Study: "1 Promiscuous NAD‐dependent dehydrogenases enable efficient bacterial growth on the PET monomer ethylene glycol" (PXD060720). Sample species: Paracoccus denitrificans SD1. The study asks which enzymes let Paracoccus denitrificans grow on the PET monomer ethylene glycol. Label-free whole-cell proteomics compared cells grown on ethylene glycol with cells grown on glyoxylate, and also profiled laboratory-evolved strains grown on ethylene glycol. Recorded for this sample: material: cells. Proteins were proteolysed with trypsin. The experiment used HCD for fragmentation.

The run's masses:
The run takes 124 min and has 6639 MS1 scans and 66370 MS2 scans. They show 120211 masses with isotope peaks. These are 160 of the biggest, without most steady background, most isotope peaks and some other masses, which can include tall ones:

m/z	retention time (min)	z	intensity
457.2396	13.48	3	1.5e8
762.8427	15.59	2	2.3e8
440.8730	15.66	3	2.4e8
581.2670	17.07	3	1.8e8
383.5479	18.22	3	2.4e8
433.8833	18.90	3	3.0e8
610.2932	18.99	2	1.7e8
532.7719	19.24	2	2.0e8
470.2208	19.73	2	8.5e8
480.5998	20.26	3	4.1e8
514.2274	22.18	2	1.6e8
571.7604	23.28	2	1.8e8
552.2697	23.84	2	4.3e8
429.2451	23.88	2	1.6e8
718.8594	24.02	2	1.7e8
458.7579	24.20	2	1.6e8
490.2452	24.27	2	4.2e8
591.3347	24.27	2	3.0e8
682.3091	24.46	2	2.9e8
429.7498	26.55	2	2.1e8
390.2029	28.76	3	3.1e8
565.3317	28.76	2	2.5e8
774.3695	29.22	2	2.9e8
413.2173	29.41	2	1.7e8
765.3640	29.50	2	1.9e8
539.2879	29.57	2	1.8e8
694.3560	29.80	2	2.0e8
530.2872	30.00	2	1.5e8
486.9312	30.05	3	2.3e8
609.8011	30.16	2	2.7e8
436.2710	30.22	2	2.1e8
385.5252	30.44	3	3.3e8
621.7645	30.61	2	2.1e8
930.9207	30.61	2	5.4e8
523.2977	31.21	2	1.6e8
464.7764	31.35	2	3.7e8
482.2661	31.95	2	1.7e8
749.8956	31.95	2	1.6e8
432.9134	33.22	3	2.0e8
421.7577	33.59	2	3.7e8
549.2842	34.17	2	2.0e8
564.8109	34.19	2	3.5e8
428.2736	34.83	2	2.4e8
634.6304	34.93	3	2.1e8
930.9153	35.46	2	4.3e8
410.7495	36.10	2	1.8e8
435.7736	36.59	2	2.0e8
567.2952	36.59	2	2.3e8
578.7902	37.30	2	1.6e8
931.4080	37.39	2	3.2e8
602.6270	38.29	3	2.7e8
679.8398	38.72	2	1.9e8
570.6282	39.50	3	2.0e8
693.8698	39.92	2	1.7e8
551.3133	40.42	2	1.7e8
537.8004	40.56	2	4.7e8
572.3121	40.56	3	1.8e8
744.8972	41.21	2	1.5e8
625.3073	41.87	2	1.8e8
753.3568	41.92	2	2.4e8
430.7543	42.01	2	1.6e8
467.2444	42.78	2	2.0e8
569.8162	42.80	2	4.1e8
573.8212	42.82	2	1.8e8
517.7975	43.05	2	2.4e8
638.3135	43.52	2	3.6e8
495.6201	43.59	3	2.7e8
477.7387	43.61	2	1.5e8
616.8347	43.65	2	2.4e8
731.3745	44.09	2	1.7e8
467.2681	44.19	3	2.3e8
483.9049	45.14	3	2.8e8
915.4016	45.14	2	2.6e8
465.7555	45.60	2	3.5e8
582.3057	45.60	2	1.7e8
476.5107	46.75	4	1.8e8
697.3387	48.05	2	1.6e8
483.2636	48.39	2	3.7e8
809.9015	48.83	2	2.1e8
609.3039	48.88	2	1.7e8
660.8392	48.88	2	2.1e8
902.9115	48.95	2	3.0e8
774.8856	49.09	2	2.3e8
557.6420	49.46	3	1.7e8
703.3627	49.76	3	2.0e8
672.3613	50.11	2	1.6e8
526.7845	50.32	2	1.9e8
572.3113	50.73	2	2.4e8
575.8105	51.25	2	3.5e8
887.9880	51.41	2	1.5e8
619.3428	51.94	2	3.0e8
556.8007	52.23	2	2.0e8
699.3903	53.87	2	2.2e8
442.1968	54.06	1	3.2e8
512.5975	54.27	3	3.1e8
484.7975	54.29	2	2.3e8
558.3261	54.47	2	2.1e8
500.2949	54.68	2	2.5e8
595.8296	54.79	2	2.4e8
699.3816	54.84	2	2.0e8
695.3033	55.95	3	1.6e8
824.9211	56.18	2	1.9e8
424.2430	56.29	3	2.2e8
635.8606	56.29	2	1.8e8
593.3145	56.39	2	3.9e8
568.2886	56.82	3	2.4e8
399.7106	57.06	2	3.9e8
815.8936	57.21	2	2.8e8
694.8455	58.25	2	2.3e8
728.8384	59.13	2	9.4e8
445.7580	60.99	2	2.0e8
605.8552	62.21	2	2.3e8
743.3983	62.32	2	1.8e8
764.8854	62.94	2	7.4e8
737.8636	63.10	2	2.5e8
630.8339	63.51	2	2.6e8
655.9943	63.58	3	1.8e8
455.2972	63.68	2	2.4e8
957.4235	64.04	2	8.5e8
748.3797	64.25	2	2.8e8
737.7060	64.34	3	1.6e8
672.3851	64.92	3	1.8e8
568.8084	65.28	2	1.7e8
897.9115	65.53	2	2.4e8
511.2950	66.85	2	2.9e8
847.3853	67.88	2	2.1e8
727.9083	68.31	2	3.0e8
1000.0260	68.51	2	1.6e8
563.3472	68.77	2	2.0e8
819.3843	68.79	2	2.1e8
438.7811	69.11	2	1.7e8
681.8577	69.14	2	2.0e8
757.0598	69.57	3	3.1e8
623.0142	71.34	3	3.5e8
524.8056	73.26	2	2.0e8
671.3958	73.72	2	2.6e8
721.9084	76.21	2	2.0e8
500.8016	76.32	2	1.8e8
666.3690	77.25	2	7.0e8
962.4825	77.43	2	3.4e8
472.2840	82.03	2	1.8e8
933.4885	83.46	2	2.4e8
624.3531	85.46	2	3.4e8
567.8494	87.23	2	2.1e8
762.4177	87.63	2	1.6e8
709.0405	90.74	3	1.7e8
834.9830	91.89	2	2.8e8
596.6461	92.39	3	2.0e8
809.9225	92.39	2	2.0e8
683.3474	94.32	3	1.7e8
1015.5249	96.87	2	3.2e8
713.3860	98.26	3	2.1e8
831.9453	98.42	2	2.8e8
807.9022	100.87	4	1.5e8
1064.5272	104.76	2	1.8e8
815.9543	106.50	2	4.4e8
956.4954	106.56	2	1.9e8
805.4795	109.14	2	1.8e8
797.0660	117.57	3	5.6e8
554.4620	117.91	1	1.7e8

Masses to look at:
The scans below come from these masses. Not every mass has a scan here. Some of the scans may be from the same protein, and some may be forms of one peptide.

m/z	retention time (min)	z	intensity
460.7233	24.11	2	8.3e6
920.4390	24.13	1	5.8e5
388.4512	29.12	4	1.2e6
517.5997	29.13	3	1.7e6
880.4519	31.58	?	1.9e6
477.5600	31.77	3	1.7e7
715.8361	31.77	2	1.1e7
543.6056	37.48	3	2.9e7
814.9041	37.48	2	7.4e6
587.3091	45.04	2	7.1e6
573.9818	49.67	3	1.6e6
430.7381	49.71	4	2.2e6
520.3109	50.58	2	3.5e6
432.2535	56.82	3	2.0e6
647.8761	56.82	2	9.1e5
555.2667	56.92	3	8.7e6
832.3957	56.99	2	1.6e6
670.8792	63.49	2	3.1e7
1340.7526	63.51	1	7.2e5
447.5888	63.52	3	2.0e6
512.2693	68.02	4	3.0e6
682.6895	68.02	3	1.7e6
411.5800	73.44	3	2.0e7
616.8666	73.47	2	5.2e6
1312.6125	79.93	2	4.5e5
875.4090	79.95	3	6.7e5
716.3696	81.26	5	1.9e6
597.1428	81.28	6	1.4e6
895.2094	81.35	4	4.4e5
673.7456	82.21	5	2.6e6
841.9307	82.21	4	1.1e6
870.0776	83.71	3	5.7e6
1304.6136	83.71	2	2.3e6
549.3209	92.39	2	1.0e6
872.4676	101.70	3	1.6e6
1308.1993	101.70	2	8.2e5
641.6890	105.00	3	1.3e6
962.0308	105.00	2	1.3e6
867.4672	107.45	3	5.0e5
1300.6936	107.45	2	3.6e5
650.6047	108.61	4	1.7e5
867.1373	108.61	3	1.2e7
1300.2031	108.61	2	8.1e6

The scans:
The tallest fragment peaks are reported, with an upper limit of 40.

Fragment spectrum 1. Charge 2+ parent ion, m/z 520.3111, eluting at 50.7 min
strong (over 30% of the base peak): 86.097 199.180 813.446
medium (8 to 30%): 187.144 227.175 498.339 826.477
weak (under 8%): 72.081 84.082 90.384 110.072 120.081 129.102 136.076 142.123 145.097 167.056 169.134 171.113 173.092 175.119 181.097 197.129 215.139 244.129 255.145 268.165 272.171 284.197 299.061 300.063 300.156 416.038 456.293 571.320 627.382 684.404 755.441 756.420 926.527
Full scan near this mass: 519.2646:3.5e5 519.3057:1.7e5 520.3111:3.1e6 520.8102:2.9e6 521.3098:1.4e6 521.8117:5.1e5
Matches:
#1 IIGEEPLLR (0.99)
Fragment matches:
- Imm-L/I, 86.097
- int(IG), 171.113
- y1, 175.119
- a2, 199.180
- b2, 227.175
- b3, 284.197
- int(IGE), 300.156
- y4, 498.339
- y5, 627.382
- y6, 756.420
- y7, 813.446
- y8, 926.527

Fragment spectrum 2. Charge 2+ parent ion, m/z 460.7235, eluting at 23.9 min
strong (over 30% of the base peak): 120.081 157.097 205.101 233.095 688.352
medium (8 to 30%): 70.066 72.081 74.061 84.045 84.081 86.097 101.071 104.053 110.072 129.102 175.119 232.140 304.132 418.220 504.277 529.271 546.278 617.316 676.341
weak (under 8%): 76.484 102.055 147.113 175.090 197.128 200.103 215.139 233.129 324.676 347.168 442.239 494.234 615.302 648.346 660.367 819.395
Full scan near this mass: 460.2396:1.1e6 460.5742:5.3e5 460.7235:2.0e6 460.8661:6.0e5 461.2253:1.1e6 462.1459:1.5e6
Matches:
#1 TMAAQGWR (0.99)
Fragment matches:
- a1, 74.061
- Imm-Q-NH3, 84.045
- Imm-Q, 101.071
- Imm-M, 104.053
- y1, 175.119
- int(AQ), 200.103
- a2, 205.101
- b2, 233.095
- b3, 304.132
- y3, 418.220
- y4, 546.278
- y5, 617.316
- y6, 688.352
- y7, 819.395

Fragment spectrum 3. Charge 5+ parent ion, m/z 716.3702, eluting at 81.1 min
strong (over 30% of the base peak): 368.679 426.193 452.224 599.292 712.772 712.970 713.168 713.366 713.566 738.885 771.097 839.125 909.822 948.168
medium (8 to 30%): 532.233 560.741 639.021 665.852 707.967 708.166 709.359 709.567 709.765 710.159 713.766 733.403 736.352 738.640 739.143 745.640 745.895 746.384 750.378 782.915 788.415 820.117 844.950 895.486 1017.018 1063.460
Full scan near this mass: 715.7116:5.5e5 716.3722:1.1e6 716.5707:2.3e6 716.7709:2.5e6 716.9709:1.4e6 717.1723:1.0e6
Matches:
#1 GRGEAAVLAHRPDAMILRPSVIFGPDDHFYNR (0.90)
Fragment matches:
- y5++, 368.679
- y6++, 426.193
- y3, 452.224
- y8++, 532.233
- y9++, 560.741
- y4, 599.292
- b18+++, 639.021
- b13++, 665.852
- p-H2O^5, 712.772
- p-NH3^5, 712.970
- p-NH3^5 isotope, 713.168
- p-NH3^5 2nd isotope, 713.366
- p-NH3^5 3rd isotope, 713.566
- b21+++, 733.403
- y5, 736.352
- b22+++, 771.097
- b23+++, 820.117
- b24+++, 839.125
- b26+++, 909.822
- b27+++, 948.168
- y8, 1063.460

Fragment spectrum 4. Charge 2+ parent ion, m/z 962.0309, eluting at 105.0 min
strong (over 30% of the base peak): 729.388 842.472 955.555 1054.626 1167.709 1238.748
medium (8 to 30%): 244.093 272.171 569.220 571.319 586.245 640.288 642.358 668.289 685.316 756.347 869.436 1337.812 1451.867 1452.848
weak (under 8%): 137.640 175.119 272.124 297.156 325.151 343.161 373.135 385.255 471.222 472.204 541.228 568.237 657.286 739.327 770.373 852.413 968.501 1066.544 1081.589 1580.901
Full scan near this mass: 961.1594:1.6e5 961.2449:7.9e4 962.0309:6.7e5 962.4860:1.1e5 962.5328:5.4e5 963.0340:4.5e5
Matches:
#1 VDGAENVALVLLSAGEIPR (0.99)
Fragment matches:
- y1, 175.119
- int(EN), 244.093
- b3, 272.124
- y2, 272.171
- b4-H2O, 325.151
- b4, 343.161
- int(DGAE), 373.135
- y3, 385.255
- b5, 472.204
- b6-H2O, 568.237
- b6-NH3, 569.220
- y5, 571.319
- b6, 586.245
- y6, 642.358
- b7-NH3, 668.289
- b7, 685.316
- y7, 729.388
- b8-NH3, 739.327
- b8, 756.347
- y8, 842.472
- b9-NH3, 852.413
- b9, 869.436
- y9, 955.555
- b10, 968.501
- y10, 1054.626
- b11, 1081.589
- y11, 1167.709
- y12, 1238.748
- y13, 1337.812
- y14, 1451.867
- y15, 1580.901

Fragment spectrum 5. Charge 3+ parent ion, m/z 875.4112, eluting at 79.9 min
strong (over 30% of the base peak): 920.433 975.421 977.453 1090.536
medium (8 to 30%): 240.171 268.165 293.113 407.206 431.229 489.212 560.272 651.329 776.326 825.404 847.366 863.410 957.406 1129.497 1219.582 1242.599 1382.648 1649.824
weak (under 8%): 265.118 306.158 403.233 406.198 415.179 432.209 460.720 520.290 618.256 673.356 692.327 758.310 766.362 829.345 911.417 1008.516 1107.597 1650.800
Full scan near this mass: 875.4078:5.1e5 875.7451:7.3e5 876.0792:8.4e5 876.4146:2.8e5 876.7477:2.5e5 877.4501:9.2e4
Matches:
#1 AAAM[+15.9949]GAEGTAQPGIYELGGPDMLTMR (0.99)
Fragment matches:
- int(YE-CO), 265.118
- int(PGI), 268.165
- int(YE), 293.113
- y2, 306.158
- int(IYE), 406.198
- y3, 407.206
- int(PGIY), 431.229
- y7++, 432.209
- y8++, 460.720
- b6, 489.212
- y4, 520.290
- int(PGIYE), 560.272
- b7, 618.256
- y5, 651.329
- int(PGIYEL), 673.356
- b9-H2O, 758.310
- y6, 766.362
- b9, 776.326
- y15++, 825.404
- b10-H2O, 829.345
- b10, 847.366
- y7, 863.410
- b11-CH4SO, 911.417
- y8, 920.433
- b11-H2O, 957.406
- b11, 975.421
- y9, 977.453
- y10, 1090.536
- b13, 1129.497
- y11, 1219.582
- y12, 1382.648

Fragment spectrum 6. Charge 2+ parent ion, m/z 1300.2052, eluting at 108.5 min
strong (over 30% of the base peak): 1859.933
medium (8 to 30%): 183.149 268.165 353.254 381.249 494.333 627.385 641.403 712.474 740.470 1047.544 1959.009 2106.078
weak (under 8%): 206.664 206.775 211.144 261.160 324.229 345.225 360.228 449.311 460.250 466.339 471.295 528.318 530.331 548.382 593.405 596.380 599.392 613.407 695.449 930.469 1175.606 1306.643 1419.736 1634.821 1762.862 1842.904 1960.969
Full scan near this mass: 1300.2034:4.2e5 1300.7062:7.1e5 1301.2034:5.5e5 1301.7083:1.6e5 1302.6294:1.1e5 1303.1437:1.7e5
Matches:
#1 LGPILFVPGANTLMQPVYVEDVAR (0.99)
Fragment matches:
- int(PI-CO), 183.149
- int(PI), 211.144
- int(LF), 261.160
- b3, 268.165
- int(PIL), 324.229
- y3, 345.225
- a4, 353.254
- int(LFV), 360.228
- b4, 381.249
- y4, 460.250
- a5, 466.339
- int(PILF), 471.295
- b5, 494.333
- a6, 613.407
- b6, 641.403
- a7, 712.474
- b7, 740.470
- y17++, 930.469
- y9, 1047.544
- y10, 1175.606
- y11, 1306.643
- y12, 1419.736
- y14, 1634.821
- y16, 1762.862
- y17-NH3, 1842.904
- y17, 1859.933
- y18, 1959.009
- y19, 2106.078

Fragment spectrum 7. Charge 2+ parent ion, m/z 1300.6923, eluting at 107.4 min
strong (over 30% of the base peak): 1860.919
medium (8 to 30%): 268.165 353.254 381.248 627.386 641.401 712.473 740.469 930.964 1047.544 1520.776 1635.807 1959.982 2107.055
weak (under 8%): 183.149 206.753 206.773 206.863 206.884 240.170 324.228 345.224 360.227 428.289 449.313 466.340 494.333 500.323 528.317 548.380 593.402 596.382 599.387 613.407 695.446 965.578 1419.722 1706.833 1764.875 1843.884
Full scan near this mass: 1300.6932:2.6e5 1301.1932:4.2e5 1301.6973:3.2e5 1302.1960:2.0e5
Against scan 6, this peptide measures about 0.97 Da heavier. Shared peaks include that scan's b3, b4, b5, b6, b7, y3, y9 and y12. Shifted by that mass, divided by the ion's charge: scan 6's y14 to 1635.807, y17 to 1860.919, y17++ to 930.964, y18 to 1959.982, y19 to 2107.055.
Matches:
#1 LGPILFVPGAN[+0.9840]TLMQPVYVEDVAR (0.90)
Fragment matches:
- a3, 240.170
- b3, 268.165
- int(PIL), 324.228
- y3, 345.224
- a4, 353.254
- int(LFV), 360.227
- b4, 381.248
- a5, 466.340
- b5, 494.333
- a6, 613.407
- b6, 641.401
- a7, 712.473
- b7, 740.469
- y17++, 930.964
- b10, 965.578
- y9, 1047.544
- y12, 1419.722
- y13, 1520.776
- y14, 1635.807
- y15, 1706.833
- y17-NH3, 1843.884
- y17, 1860.919
- y18, 1959.982
- y19, 2107.055

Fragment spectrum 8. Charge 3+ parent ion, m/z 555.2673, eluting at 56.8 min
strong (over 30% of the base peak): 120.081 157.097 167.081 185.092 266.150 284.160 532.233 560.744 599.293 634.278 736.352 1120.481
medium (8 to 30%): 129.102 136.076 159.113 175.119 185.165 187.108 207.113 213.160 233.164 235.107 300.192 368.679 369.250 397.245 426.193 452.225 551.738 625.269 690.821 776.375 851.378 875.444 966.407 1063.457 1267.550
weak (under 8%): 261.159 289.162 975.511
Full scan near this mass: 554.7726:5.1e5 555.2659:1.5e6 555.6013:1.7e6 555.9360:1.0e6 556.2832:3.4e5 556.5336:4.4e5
Relative to scan 3, the neutral mass is about 1914.03 Da lighter. The peaks in common include scan 3's y3, y4, y5, y5++, y6++, y8, y8++ and y9++.
Matches:
#1 PSVIFGPDDHFYNR (0.99)
Fragment matches:
- Imm-F, 120.081
- Imm-Y, 136.076
- a2, 157.097
- int(SV-CO), 159.113
- b2-H2O, 167.081
- y1, 175.119
- b2, 185.092
- int(VI-CO), 185.165
- int(SV), 187.108
- int(VI), 213.160
- int(IF-CO), 233.164
- int(IF), 261.159
- b3-H2O, 266.150
- b3, 284.160
- y2, 289.162
- int(SVI), 300.192
- y5++, 368.679
- a4, 369.250
- b4, 397.245
- y6++, 426.193
- y3, 452.225
- y8++, 532.233
- y9-H2O++, 551.738
- y9++, 560.744
- y4, 599.293
- y10-H2O++, 625.269
- y10++, 634.278
- y11++, 690.821
- y5, 736.352
- y6, 851.378
- y7, 966.407
- y8, 1063.457
- y9, 1120.481
- y10, 1267.550

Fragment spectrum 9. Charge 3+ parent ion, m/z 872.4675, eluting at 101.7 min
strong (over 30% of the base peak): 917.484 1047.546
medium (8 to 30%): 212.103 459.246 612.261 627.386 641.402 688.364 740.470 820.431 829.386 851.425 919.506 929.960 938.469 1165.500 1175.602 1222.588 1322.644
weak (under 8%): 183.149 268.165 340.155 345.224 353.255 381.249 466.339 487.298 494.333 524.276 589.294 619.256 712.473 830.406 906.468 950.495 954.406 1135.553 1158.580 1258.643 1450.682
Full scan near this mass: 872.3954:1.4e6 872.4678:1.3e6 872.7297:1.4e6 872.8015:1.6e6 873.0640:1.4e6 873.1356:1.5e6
Compared with scan 6, this peptide measures about 15.98 Da heavier. Shared peaks include that scan's b3, b4, b5, b6, b7, y3, y9 and y10. Shifted by that mass, divided by the ion's charge: that scan's y11 to 1322.644, y17++ to 938.469.
Matches:
#1 LGPILFVPGANTLM[+15.9949]QPVYVEDVAR (0.99)
Fragment matches:
- b3, 268.165
- y3, 345.224
- a4, 353.255
- b4, 381.249
- a5, 466.339
- b5, 494.333
- y9++, 524.276
- y5, 589.294
- b6, 641.402
- y6, 688.364
- a7, 712.473
- b7, 740.470
- y7, 851.425
- y17-CH4SO++, 906.468
- y17-NH3++, 929.960
- y17++, 938.469
- y8, 950.495
- y9, 1047.546
- y10-NH3, 1158.580
- y10, 1175.602
- y11-CH4SO, 1258.643
- y11, 1322.644
Another precursor seems to contribute: MMENLSTFPNPMSSMPGFEALQR, charge 3, m/z 872.40; its peaks: y4 487.298, b5 619.256, y7 820.431, y8 917.484, b8 954.406, y10 1135.553, b10 1165.500, y11 1222.588, y13 1450.682

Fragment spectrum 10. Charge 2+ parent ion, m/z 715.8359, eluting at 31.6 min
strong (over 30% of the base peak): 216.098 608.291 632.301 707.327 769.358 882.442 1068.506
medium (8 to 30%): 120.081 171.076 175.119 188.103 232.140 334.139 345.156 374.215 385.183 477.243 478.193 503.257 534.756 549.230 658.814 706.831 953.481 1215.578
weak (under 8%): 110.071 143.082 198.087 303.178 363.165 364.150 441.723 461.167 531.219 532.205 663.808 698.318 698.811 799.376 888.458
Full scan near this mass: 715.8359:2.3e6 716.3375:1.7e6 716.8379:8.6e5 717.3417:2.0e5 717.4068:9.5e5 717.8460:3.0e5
Matches:
#1 NTFDAIHEEAAGR (0.99)
Fragment matches:
- Imm-H, 110.071
- Imm-F, 120.081
- int(AA), 143.082
- y1, 175.119
- a2, 188.103
- b2-H2O, 198.087
- b2, 216.098
- y2, 232.140
- y3, 303.178
- int(FDA), 334.139
- b3-H2O, 345.156
- b3, 363.165
- int(TFD), 364.150
- y4, 374.215
- y7++, 385.183
- y8++, 441.723
- b4-NH3, 461.167
- y9++, 477.243
- b4, 478.193
- y5, 503.257
- b5-H2O, 531.219
- b5-NH3, 532.205
- y10++, 534.756
- b5, 549.230
- y11++, 608.291
- y6, 632.301
- y12++, 658.814
- p-H2O++, 706.831
- p-NH3++, 707.327
- y7, 769.358
- b7, 799.376
- y8, 882.442
- y9, 953.481
- y10, 1068.506
- y11, 1215.578

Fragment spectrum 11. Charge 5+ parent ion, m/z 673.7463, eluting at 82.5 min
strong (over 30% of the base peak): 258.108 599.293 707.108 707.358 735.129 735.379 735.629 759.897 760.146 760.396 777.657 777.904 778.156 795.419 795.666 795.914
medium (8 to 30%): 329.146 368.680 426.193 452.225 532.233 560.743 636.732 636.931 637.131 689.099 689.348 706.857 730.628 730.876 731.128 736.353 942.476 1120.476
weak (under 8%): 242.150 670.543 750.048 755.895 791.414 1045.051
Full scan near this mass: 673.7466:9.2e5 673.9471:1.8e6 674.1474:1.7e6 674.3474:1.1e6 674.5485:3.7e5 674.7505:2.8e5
Compared with scan 3, the neutral mass is about 213.12 Da lighter. The peaks in common include scan 3's y3, y4, y5, y5++, y6++, y8++ and y9++.
Matches:
#1 GEAAVLAHRPDAMILRPSVIFGPDDHFYNR (0.90)
Fragment matches:
- b3, 258.108
- b4, 329.146
- y5++, 368.680
- y6++, 426.193
- y3, 452.225
- y8++, 532.233
- y9++, 560.743
- y4, 599.293
- y5, 736.353
- y19+++, 750.048
- y9, 1120.476

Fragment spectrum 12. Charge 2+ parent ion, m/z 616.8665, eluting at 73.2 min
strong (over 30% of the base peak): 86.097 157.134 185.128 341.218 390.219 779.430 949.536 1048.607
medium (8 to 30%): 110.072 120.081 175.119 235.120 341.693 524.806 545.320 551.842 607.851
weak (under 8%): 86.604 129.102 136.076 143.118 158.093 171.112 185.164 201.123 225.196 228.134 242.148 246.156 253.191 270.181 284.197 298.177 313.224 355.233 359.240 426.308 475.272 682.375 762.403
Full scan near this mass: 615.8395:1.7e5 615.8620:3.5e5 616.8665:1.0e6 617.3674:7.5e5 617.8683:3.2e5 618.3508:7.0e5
Matches:
#1 AIVGLPHWLAR (0.99)
Fragment matches:
- Imm-L/I, 86.097
- Imm-H, 110.072
- int(GL-CO), 143.118
- a2, 157.134
- y1-NH3, 158.093
- int(GL), 171.112
- y1, 175.119
- b2, 185.128
- int(PH), 235.120
- y2, 246.156
- int(IVG), 270.181
- b3, 284.197
- a4, 313.224
- b4, 341.218
- y5++, 341.693
- y3, 359.240
- y6++, 390.219
- y8++, 475.272
- y9++, 524.806
- y4, 545.320
- y5, 682.375
- y6-NH3, 762.403
- y6, 779.430
- y8, 949.536
- y9, 1048.607

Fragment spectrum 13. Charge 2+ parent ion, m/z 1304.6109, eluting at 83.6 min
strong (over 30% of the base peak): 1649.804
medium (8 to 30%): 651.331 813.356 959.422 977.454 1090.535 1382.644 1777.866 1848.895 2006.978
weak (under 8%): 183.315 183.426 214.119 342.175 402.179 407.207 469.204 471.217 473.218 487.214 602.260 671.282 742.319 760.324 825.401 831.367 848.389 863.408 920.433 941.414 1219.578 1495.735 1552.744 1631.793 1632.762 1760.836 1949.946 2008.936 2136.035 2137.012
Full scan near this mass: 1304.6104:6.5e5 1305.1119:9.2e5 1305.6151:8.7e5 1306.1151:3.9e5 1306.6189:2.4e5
Against scan 5, this peptide measures about 16.00 Da lighter. Shared peaks include that scan's y5, y7, y8, y9, y10, y11, y12 and y15++. Moved by the same mass: that scan's b6 to 473.218, b7 to 602.260, b9 to 760.324, b10 to 831.367, b11 to 959.422.
Matches:
#1 AAAMGAEGTAQPGIYELGGPDMLTMR (0.99)
Fragment matches:
- b3, 214.119
- b5, 402.179
- y3, 407.207
- b6, 473.218
- b7, 602.260
- y5, 651.331
- b9-H2O, 742.319
- b9, 760.324
- b10-H2O, 813.356
- y15++, 825.401
- b10, 831.367
- y7, 863.408
- y8, 920.433
- b11-H2O, 941.414
- b11, 959.422
- y9, 977.454
- y10, 1090.535
- y11, 1219.578
- y12, 1382.644
- y13, 1495.735
- y14, 1552.744
- b17, 1631.793
- y15-NH3, 1632.762
- y15, 1649.804
- y16-NH3, 1760.836
- y16, 1777.866
- y17, 1848.895
- y18, 1949.946
- y19, 2006.978
- y20, 2136.035

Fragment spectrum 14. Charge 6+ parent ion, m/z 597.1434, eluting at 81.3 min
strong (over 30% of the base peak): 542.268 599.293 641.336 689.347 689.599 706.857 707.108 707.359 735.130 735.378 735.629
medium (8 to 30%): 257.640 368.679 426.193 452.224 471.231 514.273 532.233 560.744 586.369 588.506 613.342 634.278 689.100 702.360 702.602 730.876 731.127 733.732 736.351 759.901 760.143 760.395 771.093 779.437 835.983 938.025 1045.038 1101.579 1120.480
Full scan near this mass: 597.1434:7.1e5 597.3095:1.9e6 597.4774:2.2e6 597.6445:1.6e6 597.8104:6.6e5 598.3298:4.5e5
Same neutral mass as scan 3, at another charge and at about the same time. The peaks in common include scan 3's b22+++, y3, y4, y5, y5++, y6++, y8++ and y9++.
Matches:
#1 GRGEAAVLAHRPDAMILRPSVIFGPDDHFYNR (0.90)
Fragment matches:
- y5++, 368.679
- y6++, 426.193
- y3, 452.224
- b5, 471.231
- a6, 514.273
- y8++, 532.233
- b6, 542.268
- y9++, 560.744
- y4, 599.293
- a7, 613.342
- y10++, 634.278
- b7, 641.336
- y5, 736.351
- b22+++, 771.093
- y9, 1120.480

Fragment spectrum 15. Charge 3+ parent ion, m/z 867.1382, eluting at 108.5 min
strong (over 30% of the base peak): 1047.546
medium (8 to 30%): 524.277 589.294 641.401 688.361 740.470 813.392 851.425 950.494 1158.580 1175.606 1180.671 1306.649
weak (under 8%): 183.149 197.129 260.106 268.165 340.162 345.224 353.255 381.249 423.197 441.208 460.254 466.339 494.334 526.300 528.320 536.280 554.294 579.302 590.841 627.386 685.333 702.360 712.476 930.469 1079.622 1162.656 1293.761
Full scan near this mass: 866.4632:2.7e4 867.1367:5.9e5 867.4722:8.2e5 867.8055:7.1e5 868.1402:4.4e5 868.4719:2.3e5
The same neutral mass as scan 6, in a different charge state and at about the same time. The peaks in common include that scan's b6, b7, y3, y4, y9, y10, y11 and y17++.
Matches:
#1 LGPILFVPGANTLMQPVYVEDVAR (0.99)
Fragment matches:
- int(VP), 197.129
- int(MQ), 260.106
- b3, 268.165
- int(PGAN), 340.162
- y3, 345.224
- a4, 353.255
- b4, 381.249
- int(PGANT), 441.208
- y4, 460.254
- a5, 466.339
- b5, 494.334
- y9++, 524.277
- int(PGANTL), 554.294
- y10-H2O++, 579.302
- y5, 589.294
- b6, 641.401
- y6, 688.361
- a7, 712.476
- b7, 740.470
- y7, 851.425
- y17++, 930.469
- y8, 950.494
- y9, 1047.546
- b11, 1079.622
- y10-NH3, 1158.580
- b12-H2O, 1162.656
- y10, 1175.606
- b12, 1180.671
- b13, 1293.761
- y11, 1306.649

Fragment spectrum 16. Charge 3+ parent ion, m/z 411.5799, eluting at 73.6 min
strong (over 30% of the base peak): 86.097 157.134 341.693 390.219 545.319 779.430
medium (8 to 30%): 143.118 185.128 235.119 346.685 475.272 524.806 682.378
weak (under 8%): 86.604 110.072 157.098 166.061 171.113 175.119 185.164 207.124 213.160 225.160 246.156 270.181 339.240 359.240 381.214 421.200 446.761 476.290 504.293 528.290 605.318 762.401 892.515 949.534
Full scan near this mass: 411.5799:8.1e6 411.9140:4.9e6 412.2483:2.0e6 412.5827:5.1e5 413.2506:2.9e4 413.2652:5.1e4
The same neutral mass as scan 12, at another charge and at about the same time. Recurring here: scan 12's y4, y5, y5++, y6, y6++, y8, y8++ and y9++.
Matches:
#1 AIVGLPHWLAR (0.99)
Fragment matches:
- Imm-L/I, 86.097
- Imm-H, 110.072
- int(GL-CO), 143.118
- int(VG), 157.098
- a2, 157.134
- int(GL), 171.113
- y1, 175.119
- b2, 185.128
- int(IV-CO), 185.164
- int(PH-CO), 207.124
- int(IV), 213.160
- int(PH), 235.119
- y2, 246.156
- int(IVG), 270.181
- y5++, 341.693
- y3, 359.240
- y6++, 390.219
- int(PHW), 421.200
- y7++, 446.761
- y8++, 475.272
- y9++, 524.806
- y4-NH3, 528.290
- y4, 545.319
- int(PHWLA), 605.318
- y5, 682.378
- y6-NH3, 762.401
- y6, 779.430
- y7, 892.515
- y8, 949.534

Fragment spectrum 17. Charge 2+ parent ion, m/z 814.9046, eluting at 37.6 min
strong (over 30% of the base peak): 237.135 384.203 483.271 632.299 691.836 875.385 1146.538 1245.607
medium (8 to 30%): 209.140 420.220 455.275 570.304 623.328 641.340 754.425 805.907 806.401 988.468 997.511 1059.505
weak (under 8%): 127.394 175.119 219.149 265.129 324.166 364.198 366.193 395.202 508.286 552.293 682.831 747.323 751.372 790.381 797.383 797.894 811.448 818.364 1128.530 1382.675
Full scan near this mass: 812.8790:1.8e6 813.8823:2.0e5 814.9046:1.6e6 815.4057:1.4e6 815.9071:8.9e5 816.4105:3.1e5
Matches:
#1 FVHVSAIGADPDSASR (0.99)
Fragment matches:
- y1, 175.119
- int(VH-CO), 209.140
- a2, 219.149
- int(VH), 237.135
- int(HVS), 324.166
- b3-H2O, 366.193
- b3, 384.203
- int(HVSA), 395.202
- y4, 420.220
- a4, 455.275
- b4, 483.271
- b5-H2O, 552.293
- b5, 570.304
- b6-H2O, 623.328
- y6, 632.299
- b6, 641.340
- y14-H2O++, 682.831
- y14++, 691.836
- y7, 747.323
- b7, 754.425
- p-H2O++, 805.907
- b8, 811.448
- y8, 818.364
- y9, 875.385
- y10, 988.468
- b10, 997.511
- y11, 1059.505
- y12-H2O, 1128.530
- y12, 1146.538
- y13, 1245.607
- y14, 1382.675

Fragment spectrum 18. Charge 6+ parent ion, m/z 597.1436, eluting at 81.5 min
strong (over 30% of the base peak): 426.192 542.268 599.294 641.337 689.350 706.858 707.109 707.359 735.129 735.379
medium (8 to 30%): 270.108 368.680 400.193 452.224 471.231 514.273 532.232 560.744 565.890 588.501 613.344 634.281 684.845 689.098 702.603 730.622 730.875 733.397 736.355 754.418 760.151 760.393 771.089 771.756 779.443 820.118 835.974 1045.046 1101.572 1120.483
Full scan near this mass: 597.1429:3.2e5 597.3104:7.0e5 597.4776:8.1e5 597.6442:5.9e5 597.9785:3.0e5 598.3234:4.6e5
The same precursor as scan 14 and at about the same time. The peaks in common include scan 14's y4, y5, y5++, y6++, y8++, y9, y9++ and y10++.
Matches:
#1 GRGEAAVLAHRPDAMILRPSVIFGPDDHFYNR (0.90)
Fragment matches:
- int(GPD), 270.108
- y5++, 368.680
- b4, 400.193
- y6++, 426.192
- y3, 452.224
- b5, 471.231
- a6, 514.273
- y8++, 532.232
- b6, 542.268
- y9++, 560.744
- y4, 599.294
- a7, 613.344
- y10++, 634.281
- b7, 641.337
- b21+++, 733.397
- y5, 736.355
- b8, 754.418
- b22+++, 771.089
- b23+++, 820.118
- y9, 1120.483

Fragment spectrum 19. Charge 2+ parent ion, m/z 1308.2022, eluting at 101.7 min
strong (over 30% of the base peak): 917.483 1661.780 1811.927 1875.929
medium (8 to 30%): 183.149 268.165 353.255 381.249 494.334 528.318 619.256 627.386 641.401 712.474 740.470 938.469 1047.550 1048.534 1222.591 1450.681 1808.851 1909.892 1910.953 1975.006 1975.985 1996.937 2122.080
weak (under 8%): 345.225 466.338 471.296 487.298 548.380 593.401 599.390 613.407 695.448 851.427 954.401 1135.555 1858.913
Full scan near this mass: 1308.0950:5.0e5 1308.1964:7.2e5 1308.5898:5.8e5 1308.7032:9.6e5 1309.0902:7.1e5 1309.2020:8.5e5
Same neutral mass as scan 9, in a different charge state and at about the same time. The peaks in common include that scan's b4, b5, b6, b7, y3, y7, y9 and y17++.
Matches:
#1 LGPILFVPGANTLM[+15.9949]QPVYVEDVAR (0.90)
Fragment matches:
- b3, 268.165
- y3, 345.225
- a4, 353.255
- b4, 381.249
- a5, 466.338
- int(PILF), 471.296
- b5, 494.334
- a6, 613.407
- b6, 641.401
- a7, 712.474
- b7, 740.470
- y7, 851.427
- y17++, 938.469
- y9, 1047.550
- y17-CH4SO, 1811.927
- y17-NH3, 1858.913
- y17, 1875.929
- y18, 1975.006
- y19, 2122.080
Another precursor seems to contribute: MMENLSTFPNPMSSMPGFEALQR, charge 2, m/z 1308.09; its peaks: y4 487.298, b5 619.256, y8 917.483, b8 954.401, y10 1135.555, y11 1222.591, y13 1450.681, y15 1661.780, y16 1808.851, y17 1909.892, y18 1996.937

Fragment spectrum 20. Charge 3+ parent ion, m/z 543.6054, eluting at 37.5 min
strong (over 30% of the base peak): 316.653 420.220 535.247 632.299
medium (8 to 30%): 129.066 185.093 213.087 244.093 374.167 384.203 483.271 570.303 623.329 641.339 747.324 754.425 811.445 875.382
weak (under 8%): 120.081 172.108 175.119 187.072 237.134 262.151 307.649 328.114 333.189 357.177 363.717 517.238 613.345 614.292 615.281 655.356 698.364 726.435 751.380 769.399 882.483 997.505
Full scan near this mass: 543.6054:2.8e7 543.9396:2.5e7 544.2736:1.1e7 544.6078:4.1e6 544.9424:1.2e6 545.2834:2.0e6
Same neutral mass as scan 17, at another charge and at about the same time. The peaks in common include that scan's b7, b8, b10, y1, y4, y6, y7 and y9.
Matches:
#1 FVHVSAIGADPDSASR (0.99)
Fragment matches:
- Imm-F, 120.081
- int(GA), 129.066
- y1, 175.119
- int(DP-CO), 185.093
- int(AD), 187.072
- int(DP), 213.087
- int(VH), 237.134
- int(GAD), 244.093
- y2, 262.151
- y6-H2O++, 307.649
- y6++, 316.653
- int(DPD), 328.114
- y3, 333.189
- int(IGAD), 357.177
- y7++, 374.167
- b3, 384.203
- y4, 420.220
- b4, 483.271
- y5-H2O, 517.238
- y5, 535.247
- b5, 570.303
- a6, 613.345
- y6-H2O, 614.292
- b6-H2O, 623.329
- y6, 632.299
- b6, 641.339
- y7, 747.324
- b7, 754.425
- b8, 811.445
- y9, 875.382
- b9, 882.483
- b10, 997.505

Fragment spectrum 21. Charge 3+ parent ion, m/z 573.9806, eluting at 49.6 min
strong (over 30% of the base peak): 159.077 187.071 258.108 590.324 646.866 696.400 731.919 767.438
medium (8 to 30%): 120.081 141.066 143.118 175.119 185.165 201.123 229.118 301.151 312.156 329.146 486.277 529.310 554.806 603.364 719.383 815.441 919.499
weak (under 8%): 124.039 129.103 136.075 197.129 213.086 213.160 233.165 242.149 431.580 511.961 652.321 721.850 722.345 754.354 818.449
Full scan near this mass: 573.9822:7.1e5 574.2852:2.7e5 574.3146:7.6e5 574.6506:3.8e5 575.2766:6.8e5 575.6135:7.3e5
Matches:
#1 GEAAVLAHRPDAMILR (0.99)
Fragment matches:
- a2, 159.077
- y1, 175.119
- int(VL-CO), 185.165
- b2, 187.071
- int(PD), 213.086
- int(VL), 213.160
- int(AAV), 242.149
- b3, 258.108
- a4, 301.151
- b4, 329.146
- y8++, 486.277
- y14+++, 511.961
- y9++, 554.806
- y10++, 590.324
- y5, 603.364
- y11++, 646.866
- y12++, 696.400
- y13++, 731.919
- y14++, 767.438
- y7, 815.441

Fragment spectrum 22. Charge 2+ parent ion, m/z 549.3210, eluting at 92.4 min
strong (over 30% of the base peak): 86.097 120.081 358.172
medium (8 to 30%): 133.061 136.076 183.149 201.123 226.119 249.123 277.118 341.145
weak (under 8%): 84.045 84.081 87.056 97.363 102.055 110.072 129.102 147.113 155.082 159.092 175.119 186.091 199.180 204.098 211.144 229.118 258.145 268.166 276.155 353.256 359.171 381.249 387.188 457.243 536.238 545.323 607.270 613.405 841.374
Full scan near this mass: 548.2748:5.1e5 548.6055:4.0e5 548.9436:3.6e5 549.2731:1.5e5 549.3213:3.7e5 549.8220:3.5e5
Against scan 6, this peptide measures about 1501.77 Da lighter. Shared peaks include scan 6's b3 and b4. Moved by the same mass: that scan's y17 to 358.172 (y4 here), y18 to 457.243 (y5 here).
Matches:
#1 LGPILFVPGAN (0.99)
Fragment matches:
- Imm-L/I, 86.097
- Imm-N, 87.056
- Imm-F, 120.081
- y1, 133.061
- int(GP), 155.082
- int(PI-CO), 183.149
- y2, 204.098
- int(PI), 211.144
- int(PGA), 226.119
- b3, 268.166
- y4-NH3, 341.145
- a4, 353.256
- y4, 358.172
- b4, 381.249
- y5, 457.243

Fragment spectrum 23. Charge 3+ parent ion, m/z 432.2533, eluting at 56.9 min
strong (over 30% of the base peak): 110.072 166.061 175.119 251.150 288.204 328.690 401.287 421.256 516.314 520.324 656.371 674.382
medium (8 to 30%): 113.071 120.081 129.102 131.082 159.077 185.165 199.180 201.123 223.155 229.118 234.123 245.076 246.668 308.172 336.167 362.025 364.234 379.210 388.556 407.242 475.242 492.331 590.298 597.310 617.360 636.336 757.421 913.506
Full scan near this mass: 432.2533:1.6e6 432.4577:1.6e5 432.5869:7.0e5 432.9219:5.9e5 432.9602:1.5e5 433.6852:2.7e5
Matches:
#1 IHLGVTGTDLIR (0.99)
Fragment matches:
- Imm-H, 110.072
- int(TG-CO), 131.082
- int(TG), 159.077
- y1, 175.119
- int(VT), 201.123
- a2, 223.155
- int(DL), 229.118
- b2, 251.150
- y2, 288.204
- int(HLG), 308.172
- y6-H2O++, 328.690
- b3, 364.234
- y7-H2O++, 379.210
- y3, 401.287
- int(HLGV), 407.242
- b4, 421.256
- a5, 492.331
- y4, 516.314
- b5, 520.324
- y5, 617.360
- y6-H2O, 656.371
- y6, 674.382
- y7-H2O, 757.421
- y9-H2O, 913.506

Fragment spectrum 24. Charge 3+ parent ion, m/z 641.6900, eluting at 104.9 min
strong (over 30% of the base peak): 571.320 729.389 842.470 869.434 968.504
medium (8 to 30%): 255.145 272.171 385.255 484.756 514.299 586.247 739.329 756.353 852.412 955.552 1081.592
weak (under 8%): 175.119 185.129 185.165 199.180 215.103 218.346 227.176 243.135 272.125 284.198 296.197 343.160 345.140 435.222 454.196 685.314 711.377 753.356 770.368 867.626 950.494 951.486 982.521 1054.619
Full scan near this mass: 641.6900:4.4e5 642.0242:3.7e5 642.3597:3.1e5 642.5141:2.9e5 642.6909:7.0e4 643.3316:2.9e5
The same neutral mass as scan 4, at another charge and at about the same time. Shared peaks include that scan's y1, y2, y3, y5, y7, y8, y9 and y10.
Matches:
#1 VDGAENVALVLLSAGEIPR (0.99)
Fragment matches:
- y1, 175.119
- int(AL), 185.129
- int(LL-CO), 199.180
- b2, 215.103
- int(LL), 227.176
- int(EI), 243.135
- y2-NH3, 255.145
- b3, 272.125
- y2, 272.171
- int(VAL), 284.198
- b4, 343.160
- int(SAGE), 345.140
- y3, 385.255
- b5-H2O, 454.196
- y4, 514.299
- y5, 571.320
- b6, 586.247
- b7, 685.314
- y7-H2O, 711.377
- y7, 729.389
- b8-NH3, 739.329
- b8, 756.353
- y8, 842.470
- b9-NH3, 852.412
- b9, 869.434
- b10-H2O, 950.494
- b10-NH3, 951.486
- y9, 955.552
- b10, 968.504
- y10, 1054.619
- b11, 1081.592

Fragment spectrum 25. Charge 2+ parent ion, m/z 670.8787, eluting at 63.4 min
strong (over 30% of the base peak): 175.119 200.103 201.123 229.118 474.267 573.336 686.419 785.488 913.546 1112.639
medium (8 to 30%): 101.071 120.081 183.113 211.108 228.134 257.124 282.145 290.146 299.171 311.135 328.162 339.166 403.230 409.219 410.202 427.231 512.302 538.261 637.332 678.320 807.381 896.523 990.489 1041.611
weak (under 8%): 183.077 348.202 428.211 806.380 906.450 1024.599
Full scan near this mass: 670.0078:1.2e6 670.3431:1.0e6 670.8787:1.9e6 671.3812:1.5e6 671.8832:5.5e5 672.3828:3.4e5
Matches:
#1 EVAQQVLVAIDR (0.99)
Fragment matches:
- Imm-Q, 101.071
- y1, 175.119
- int(AQ), 200.103
- a2, 201.123
- b2-H2O, 211.108
- int(QV), 228.134
- b2, 229.118
- int(QQ), 257.124
- b3-H2O, 282.145
- y2, 290.146
- int(VAQ), 299.171
- int(AQQ), 328.162
- y3, 403.230
- b4-H2O, 410.202
- int(VAQQ), 427.231
- b4, 428.211
- y4, 474.267
- y9-H2O++, 512.302
- b5-H2O, 538.261
- y5, 573.336
- b6-H2O, 637.332
- y6, 686.419
- y7, 785.488
- y8-NH3, 896.523
- y8, 913.546
- y9, 1041.611
- y10, 1112.639
Another precursor seems to contribute: HPIPPGFGDALVQPGDYAR, charge 3, m/z 669.67; its peaks: b3 348.202, y3 409.219, y6 678.320, y7 806.380

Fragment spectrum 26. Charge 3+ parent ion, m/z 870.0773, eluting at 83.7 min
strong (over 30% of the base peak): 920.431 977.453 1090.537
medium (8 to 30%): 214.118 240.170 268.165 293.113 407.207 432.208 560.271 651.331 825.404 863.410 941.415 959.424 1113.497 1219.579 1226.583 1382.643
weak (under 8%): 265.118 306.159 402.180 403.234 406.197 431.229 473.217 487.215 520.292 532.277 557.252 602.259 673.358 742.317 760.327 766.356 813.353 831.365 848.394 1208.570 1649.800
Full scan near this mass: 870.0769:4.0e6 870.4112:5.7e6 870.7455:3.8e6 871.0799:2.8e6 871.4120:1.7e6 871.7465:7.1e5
The same neutral mass as scan 13, at another charge and at about the same time. Shared peaks include that scan's y7, y8, y9, y10, y11, y12, y15 and y15++.
Matches:
#1 AAAMGAEGTAQPGIYELGGPDMLTMR (0.99)
Fragment matches:
- b3, 214.118
- int(YE-CO), 265.118
- int(PGI), 268.165
- int(YE), 293.113
- y2, 306.159
- b5, 402.180
- int(IYE), 406.197
- y3, 407.207
- int(PGIY), 431.229
- y7++, 432.208
- b6, 473.217
- y4, 520.292
- int(PGIYE), 560.271
- b7, 602.259
- y5, 651.331
- int(PGIYEL), 673.358
- b9-H2O, 742.317
- b9, 760.327
- y6, 766.356
- b10-H2O, 813.353
- y15++, 825.404
- b10, 831.365
- y7, 863.410
- y8, 920.431
- b11-H2O, 941.415
- b11, 959.424
- y9, 977.453
- y10, 1090.537
- b13, 1113.497
- b14-H2O, 1208.570
- y11, 1219.579
- b14, 1226.583
- y12, 1382.643
- y15, 1649.800

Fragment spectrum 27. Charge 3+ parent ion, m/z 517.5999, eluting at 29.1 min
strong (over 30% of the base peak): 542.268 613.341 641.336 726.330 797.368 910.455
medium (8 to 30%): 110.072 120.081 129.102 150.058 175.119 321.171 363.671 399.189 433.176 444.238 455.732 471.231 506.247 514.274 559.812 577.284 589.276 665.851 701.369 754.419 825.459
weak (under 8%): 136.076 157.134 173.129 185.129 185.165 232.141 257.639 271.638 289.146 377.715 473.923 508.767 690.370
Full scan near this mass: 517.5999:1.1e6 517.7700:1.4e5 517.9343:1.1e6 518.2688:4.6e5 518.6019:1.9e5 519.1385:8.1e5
Compared with scan 14, this peptide measures about 2027.04 Da lighter. Recurring here: scan 14's b5, b6 and b7.
Matches:
#1 GRGEAAVLAHRPDAM (0.99)
Fragment matches:
- Imm-H, 110.072
- y1, 150.058
- int(LA-CO), 157.134
- int(LA), 185.129
- b6++, 271.638
- b7++, 321.171
- y6++, 363.671
- b8++, 377.715
- y7++, 399.189
- y4, 433.176
- y8++, 455.732
- b5, 471.231
- int(HRPD), 506.247
- a6, 514.274
- b6, 542.268
- b11++, 559.812
- y5, 589.276
- a7, 613.341
- b7, 641.336
- b13++, 665.851
- b14++, 701.369
- y6, 726.330
- b8, 754.419
- y7, 797.368
- b9, 825.459
- y8, 910.455

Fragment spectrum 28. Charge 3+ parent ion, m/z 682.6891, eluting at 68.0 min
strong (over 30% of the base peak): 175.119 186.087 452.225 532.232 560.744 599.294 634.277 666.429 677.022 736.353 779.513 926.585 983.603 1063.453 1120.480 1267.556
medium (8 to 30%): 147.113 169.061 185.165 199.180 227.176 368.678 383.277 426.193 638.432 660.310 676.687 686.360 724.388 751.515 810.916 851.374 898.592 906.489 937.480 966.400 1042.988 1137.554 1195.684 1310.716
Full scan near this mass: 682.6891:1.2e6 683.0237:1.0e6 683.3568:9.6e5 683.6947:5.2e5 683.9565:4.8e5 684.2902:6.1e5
Against scan 8, the neutral mass is about 382.27 Da heavier. Shared peaks include that scan's y6++, y7, y8, y8++, y9, y9++, y10 and y10++. Shifted by that mass: that scan's b3 to 666.429 (b6 here), b4 to 779.513 (b7 here).
Matches:
#1 ILRPSVIFGPDDHFYNR (0.99)
Fragment matches:
- y1, 175.119
- a2, 199.180
- b2, 227.176
- y5++, 368.678
- b3, 383.277
- y6++, 426.193
- y3, 452.225
- y8++, 532.232
- y9++, 560.744
- y4, 599.294
- y10++, 634.277
- a6, 638.432
- b6, 666.429
- p-H2O+++, 676.687
- p-H2O+++ isotope, 677.022
- b13++, 724.388
- y5, 736.353
- a7, 751.515
- b7, 779.513
- y6, 851.374
- a8, 898.592
- b8, 926.585
- y7, 966.400
- b9, 983.603
- y8, 1063.453
- y9, 1120.480
- b11, 1195.684
- y10, 1267.556
- b12, 1310.716

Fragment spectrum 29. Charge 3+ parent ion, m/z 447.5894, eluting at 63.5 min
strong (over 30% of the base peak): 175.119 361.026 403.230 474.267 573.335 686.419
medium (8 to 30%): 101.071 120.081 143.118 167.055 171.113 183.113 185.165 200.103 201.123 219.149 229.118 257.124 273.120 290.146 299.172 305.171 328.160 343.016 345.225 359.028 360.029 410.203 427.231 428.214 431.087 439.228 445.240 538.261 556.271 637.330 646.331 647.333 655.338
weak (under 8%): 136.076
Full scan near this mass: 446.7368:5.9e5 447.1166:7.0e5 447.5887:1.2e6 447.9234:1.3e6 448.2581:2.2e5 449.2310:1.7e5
The same neutral mass as scan 25, in a different charge state and at about the same time. The peaks in common include scan 25's b2, b4, y1, y2, y3, y4, y5 and y6.
Matches:
#1 EVAQQVLVAIDR (0.99)
Fragment matches:
- Imm-Q, 101.071
- int(VA-CO), 143.118
- int(VA), 171.113
- y1, 175.119
- int(AQ), 200.103
- a2, 201.123
- b2, 229.118
- int(QQ), 257.124
- y2-NH3, 273.120
- y2, 290.146
- int(VAQ), 299.172
- int(AQQ), 328.160
- y3, 403.230
- b4-H2O, 410.203
- int(VAQQ), 427.231
- b4, 428.214
- y4, 474.267
- b5-H2O, 538.261
- b5, 556.271
- y5, 573.335
- b6-H2O, 637.330
- b6, 655.338
- y6, 686.419

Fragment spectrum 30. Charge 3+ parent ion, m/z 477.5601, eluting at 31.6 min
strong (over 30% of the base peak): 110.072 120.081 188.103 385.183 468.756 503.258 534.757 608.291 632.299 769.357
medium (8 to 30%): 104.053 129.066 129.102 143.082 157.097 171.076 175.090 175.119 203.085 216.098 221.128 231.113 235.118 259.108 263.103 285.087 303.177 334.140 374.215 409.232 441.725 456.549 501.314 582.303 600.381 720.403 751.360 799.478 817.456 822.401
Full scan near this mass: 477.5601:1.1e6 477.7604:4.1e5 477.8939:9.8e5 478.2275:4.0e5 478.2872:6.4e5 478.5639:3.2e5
Same neutral mass as scan 10, at another charge and at about the same time. Recurring here: that scan's y4, y5, y6, y7, y7++, y8++, y10++ and y11++.
Matches:
#1 NTFDAIHEEAAGR (0.99)
Fragment matches:
- Imm-H, 110.072
- Imm-F, 120.081
- int(AG), 129.066
- int(AA), 143.082
- y1, 175.119
- a2, 188.103
- b2, 216.098
- int(FD), 263.103
- y3, 303.177
- int(FDA), 334.140
- y4, 374.215
- y7++, 385.183
- y8++, 441.725
- y5, 503.258
- y10++, 534.757
- y11++, 608.291
- y6, 632.299
- y7, 769.357

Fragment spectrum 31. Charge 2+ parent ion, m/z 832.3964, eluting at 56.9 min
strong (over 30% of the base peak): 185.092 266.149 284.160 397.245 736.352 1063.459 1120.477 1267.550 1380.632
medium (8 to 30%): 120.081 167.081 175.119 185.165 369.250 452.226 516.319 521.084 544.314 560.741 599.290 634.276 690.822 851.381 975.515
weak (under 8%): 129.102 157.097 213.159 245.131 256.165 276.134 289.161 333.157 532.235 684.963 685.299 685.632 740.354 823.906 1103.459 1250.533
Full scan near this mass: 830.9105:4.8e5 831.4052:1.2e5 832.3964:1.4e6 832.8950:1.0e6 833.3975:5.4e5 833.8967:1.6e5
Same neutral mass as scan 8, in a different charge state and at about the same time. Shared peaks include that scan's y6, y8, y8++, y9, y9++, y10, y10++ and y11++.
Matches:
#1 PSVIFGPDDHFYNR (0.99)
Fragment matches:
- Imm-F, 120.081
- a2, 157.097
- b2-H2O, 167.081
- y1, 175.119
- b2, 185.092
- int(VI-CO), 185.165
- int(VI), 213.159
- a3, 256.165
- b3-H2O, 266.149
- b3, 284.160
- y2, 289.161
- a4, 369.250
- b4, 397.245
- y3, 452.226
- a5, 516.319
- y8++, 532.235
- b5, 544.314
- y9++, 560.741
- y4, 599.290
- y10++, 634.276
- y11++, 690.822
- y5, 736.352
- y12++, 740.354
- y6, 851.381
- y8, 1063.459
- y9-NH3, 1103.459
- y9, 1120.477
- y10-NH3, 1250.533
- y10, 1267.550
- y11, 1380.632

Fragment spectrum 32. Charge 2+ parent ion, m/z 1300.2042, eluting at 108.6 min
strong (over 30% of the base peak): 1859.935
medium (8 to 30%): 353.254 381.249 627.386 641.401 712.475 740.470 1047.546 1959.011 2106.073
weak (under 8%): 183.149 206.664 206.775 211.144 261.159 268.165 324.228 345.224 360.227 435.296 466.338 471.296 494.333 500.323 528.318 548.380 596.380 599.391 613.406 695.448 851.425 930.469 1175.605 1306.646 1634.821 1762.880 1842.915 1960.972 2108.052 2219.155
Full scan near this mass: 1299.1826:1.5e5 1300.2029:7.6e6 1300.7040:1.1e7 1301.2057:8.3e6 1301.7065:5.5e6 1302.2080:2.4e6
Same neutral mass as scan 15, at another charge and at about the same time. Recurring here: that scan's b6, b7, y3, y7, y9, y10, y11 and y17++.
Matches:
#1 LGPILFVPGANTLMQPVYVEDVAR (0.99)
Fragment matches:
- int(PI-CO), 183.149
- int(PI), 211.144
- int(LF), 261.159
- b3, 268.165
- int(PIL), 324.228
- y3, 345.224
- a4, 353.254
- int(LFV), 360.227
- b4, 381.249
- a5, 466.338
- int(PILF), 471.296
- b5, 494.333
- a6, 613.406
- b6, 641.401
- a7, 712.475
- b7, 740.470
- y7, 851.425
- y17++, 930.469
- y9, 1047.546
- y10, 1175.605
- y11, 1306.646
- y14, 1634.821
- y16, 1762.880
- y17-NH3, 1842.915
- y17, 1859.935
- y18, 1959.011
- y19, 2106.073
- y20, 2219.155

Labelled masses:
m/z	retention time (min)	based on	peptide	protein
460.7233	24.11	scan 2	TMAAQGWR	NAD-dependent epimerase/dehydratase (A1AZB0)
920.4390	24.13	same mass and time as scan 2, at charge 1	TMAAQGWR	NAD-dependent epimerase/dehydratase (A1AZB0)
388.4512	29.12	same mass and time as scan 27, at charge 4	GRGEAAVLAHRPDAM	NAD-dependent epimerase/dehydratase (A1AZB0)
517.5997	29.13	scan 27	GRGEAAVLAHRPDAM	NAD-dependent epimerase/dehydratase (A1AZB0)
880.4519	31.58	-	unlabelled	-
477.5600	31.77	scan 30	NTFDAIHEEAAGR	NAD-dependent epimerase/dehydratase (A1AZB0)
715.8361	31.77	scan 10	NTFDAIHEEAAGR	NAD-dependent epimerase/dehydratase (A1AZB0)
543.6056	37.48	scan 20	FVHVSAIGADPDSASR	NAD-dependent epimerase/dehydratase (A1AZB0)
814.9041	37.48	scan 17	FVHVSAIGADPDSASR	NAD-dependent epimerase/dehydratase (A1AZB0)
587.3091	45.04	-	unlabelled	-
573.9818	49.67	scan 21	GEAAVLAHRPDAMILR	NAD-dependent epimerase/dehydratase (A1AZB0)
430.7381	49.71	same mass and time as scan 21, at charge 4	GEAAVLAHRPDAMILR	NAD-dependent epimerase/dehydratase (A1AZB0)
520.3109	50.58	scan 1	IIGEEPLLR	ATP phosphoribosyltransferase (A1B3C3)
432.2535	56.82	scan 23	IHLGVTGTDLIR	ATP phosphoribosyltransferase (A1B3C3)
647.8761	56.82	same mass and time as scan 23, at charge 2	IHLGVTGTDLIR	ATP phosphoribosyltransferase (A1B3C3)
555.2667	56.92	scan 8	PSVIFGPDDHFYNR	NAD-dependent epimerase/dehydratase (A1AZB0)
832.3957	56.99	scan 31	PSVIFGPDDHFYNR	NAD-dependent epimerase/dehydratase (A1AZB0)
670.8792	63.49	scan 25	EVAQQVLVAIDR	NAD-dependent epimerase/dehydratase (A1AZB0)
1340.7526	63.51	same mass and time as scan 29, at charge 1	EVAQQVLVAIDR	NAD-dependent epimerase/dehydratase (A1AZB0)
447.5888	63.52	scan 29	EVAQQVLVAIDR	NAD-dependent epimerase/dehydratase (A1AZB0)
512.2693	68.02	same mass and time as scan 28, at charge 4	ILRPSVIFGPDDHFYNR	NAD-dependent epimerase/dehydratase (A1AZB0)
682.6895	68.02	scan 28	ILRPSVIFGPDDHFYNR	NAD-dependent epimerase/dehydratase (A1AZB0)
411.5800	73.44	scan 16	AIVGLPHWLAR	NAD-dependent epimerase/dehydratase (A1AZB0)
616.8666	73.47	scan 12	AIVGLPHWLAR	NAD-dependent epimerase/dehydratase (A1AZB0)
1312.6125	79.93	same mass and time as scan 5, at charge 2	AAAM[+15.9949]GAEGTAQPGIYELGGPDMLTMR	NAD-dependent epimerase/dehydratase (A1AZB0)
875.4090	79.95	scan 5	AAAM[+15.9949]GAEGTAQPGIYELGGPDMLTMR	NAD-dependent epimerase/dehydratase (A1AZB0)
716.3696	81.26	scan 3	GRGEAAVLAHRPDAMILRPSVIFGPDDHFYNR	NAD-dependent epimerase/dehydratase (A1AZB0)
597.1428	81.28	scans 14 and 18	GRGEAAVLAHRPDAMILRPSVIFGPDDHFYNR	NAD-dependent epimerase/dehydratase (A1AZB0)
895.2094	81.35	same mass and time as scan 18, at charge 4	GRGEAAVLAHRPDAMILRPSVIFGPDDHFYNR	NAD-dependent epimerase/dehydratase (A1AZB0)
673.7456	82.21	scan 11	GEAAVLAHRPDAMILRPSVIFGPDDHFYNR	NAD-dependent epimerase/dehydratase (A1AZB0)
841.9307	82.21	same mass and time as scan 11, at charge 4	GEAAVLAHRPDAMILRPSVIFGPDDHFYNR	NAD-dependent epimerase/dehydratase (A1AZB0)
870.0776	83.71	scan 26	AAAMGAEGTAQPGIYELGGPDMLTMR	NAD-dependent epimerase/dehydratase (A1AZB0)
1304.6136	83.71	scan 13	AAAMGAEGTAQPGIYELGGPDMLTMR	NAD-dependent epimerase/dehydratase (A1AZB0)
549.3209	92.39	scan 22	LGPILFVPGAN	NAD-dependent epimerase/dehydratase (A1AZB0)
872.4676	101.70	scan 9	LGPILFVPGANTLM[+15.9949]QPVYVEDVAR	NAD-dependent epimerase/dehydratase (A1AZB0)
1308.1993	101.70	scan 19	LGPILFVPGANTLM[+15.9949]QPVYVEDVAR	NAD-dependent epimerase/dehydratase (A1AZB0)
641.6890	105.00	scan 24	VDGAENVALVLLSAGEIPR	ATP phosphoribosyltransferase (A1B3C3)
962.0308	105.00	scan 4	VDGAENVALVLLSAGEIPR	ATP phosphoribosyltransferase (A1B3C3)
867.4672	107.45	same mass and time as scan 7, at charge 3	LGPILFVPGAN[+0.9840]TLMQPVYVEDVAR	NAD-dependent epimerase/dehydratase (A1AZB0)
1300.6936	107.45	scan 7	LGPILFVPGAN[+0.9840]TLMQPVYVEDVAR	NAD-dependent epimerase/dehydratase (A1AZB0)
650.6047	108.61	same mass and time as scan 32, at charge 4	LGPILFVPGANTLMQPVYVEDVAR	NAD-dependent epimerase/dehydratase (A1AZB0)
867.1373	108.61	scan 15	LGPILFVPGANTLMQPVYVEDVAR	NAD-dependent epimerase/dehydratase (A1AZB0)
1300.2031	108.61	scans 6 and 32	LGPILFVPGANTLMQPVYVEDVAR	NAD-dependent epimerase/dehydratase (A1AZB0)

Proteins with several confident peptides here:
- Scans 1, 4, 23 and 24: 3 peptides of ATP phosphoribosyltransferase (Pden_1923, A1B3C3). These scans cover residues 40-58, 65-76 and 191-199 of its 225 residues.
- Scans 2, 3, 5, 6, 7, 8, 9, 10, 11, 12, 13, 14, 15, 16, 17, 18, 19, 20, 21, 22, 25, 26, 27, 28, 29, 30, 31 and 32: 14 peptides of NAD-dependent epimerase/dehydratase (Pden_0492, A1AZB0). These scans cover residues 23-30, 89-101, 114-129, 135-166, 173-234 and 237-247 of its 330 residues.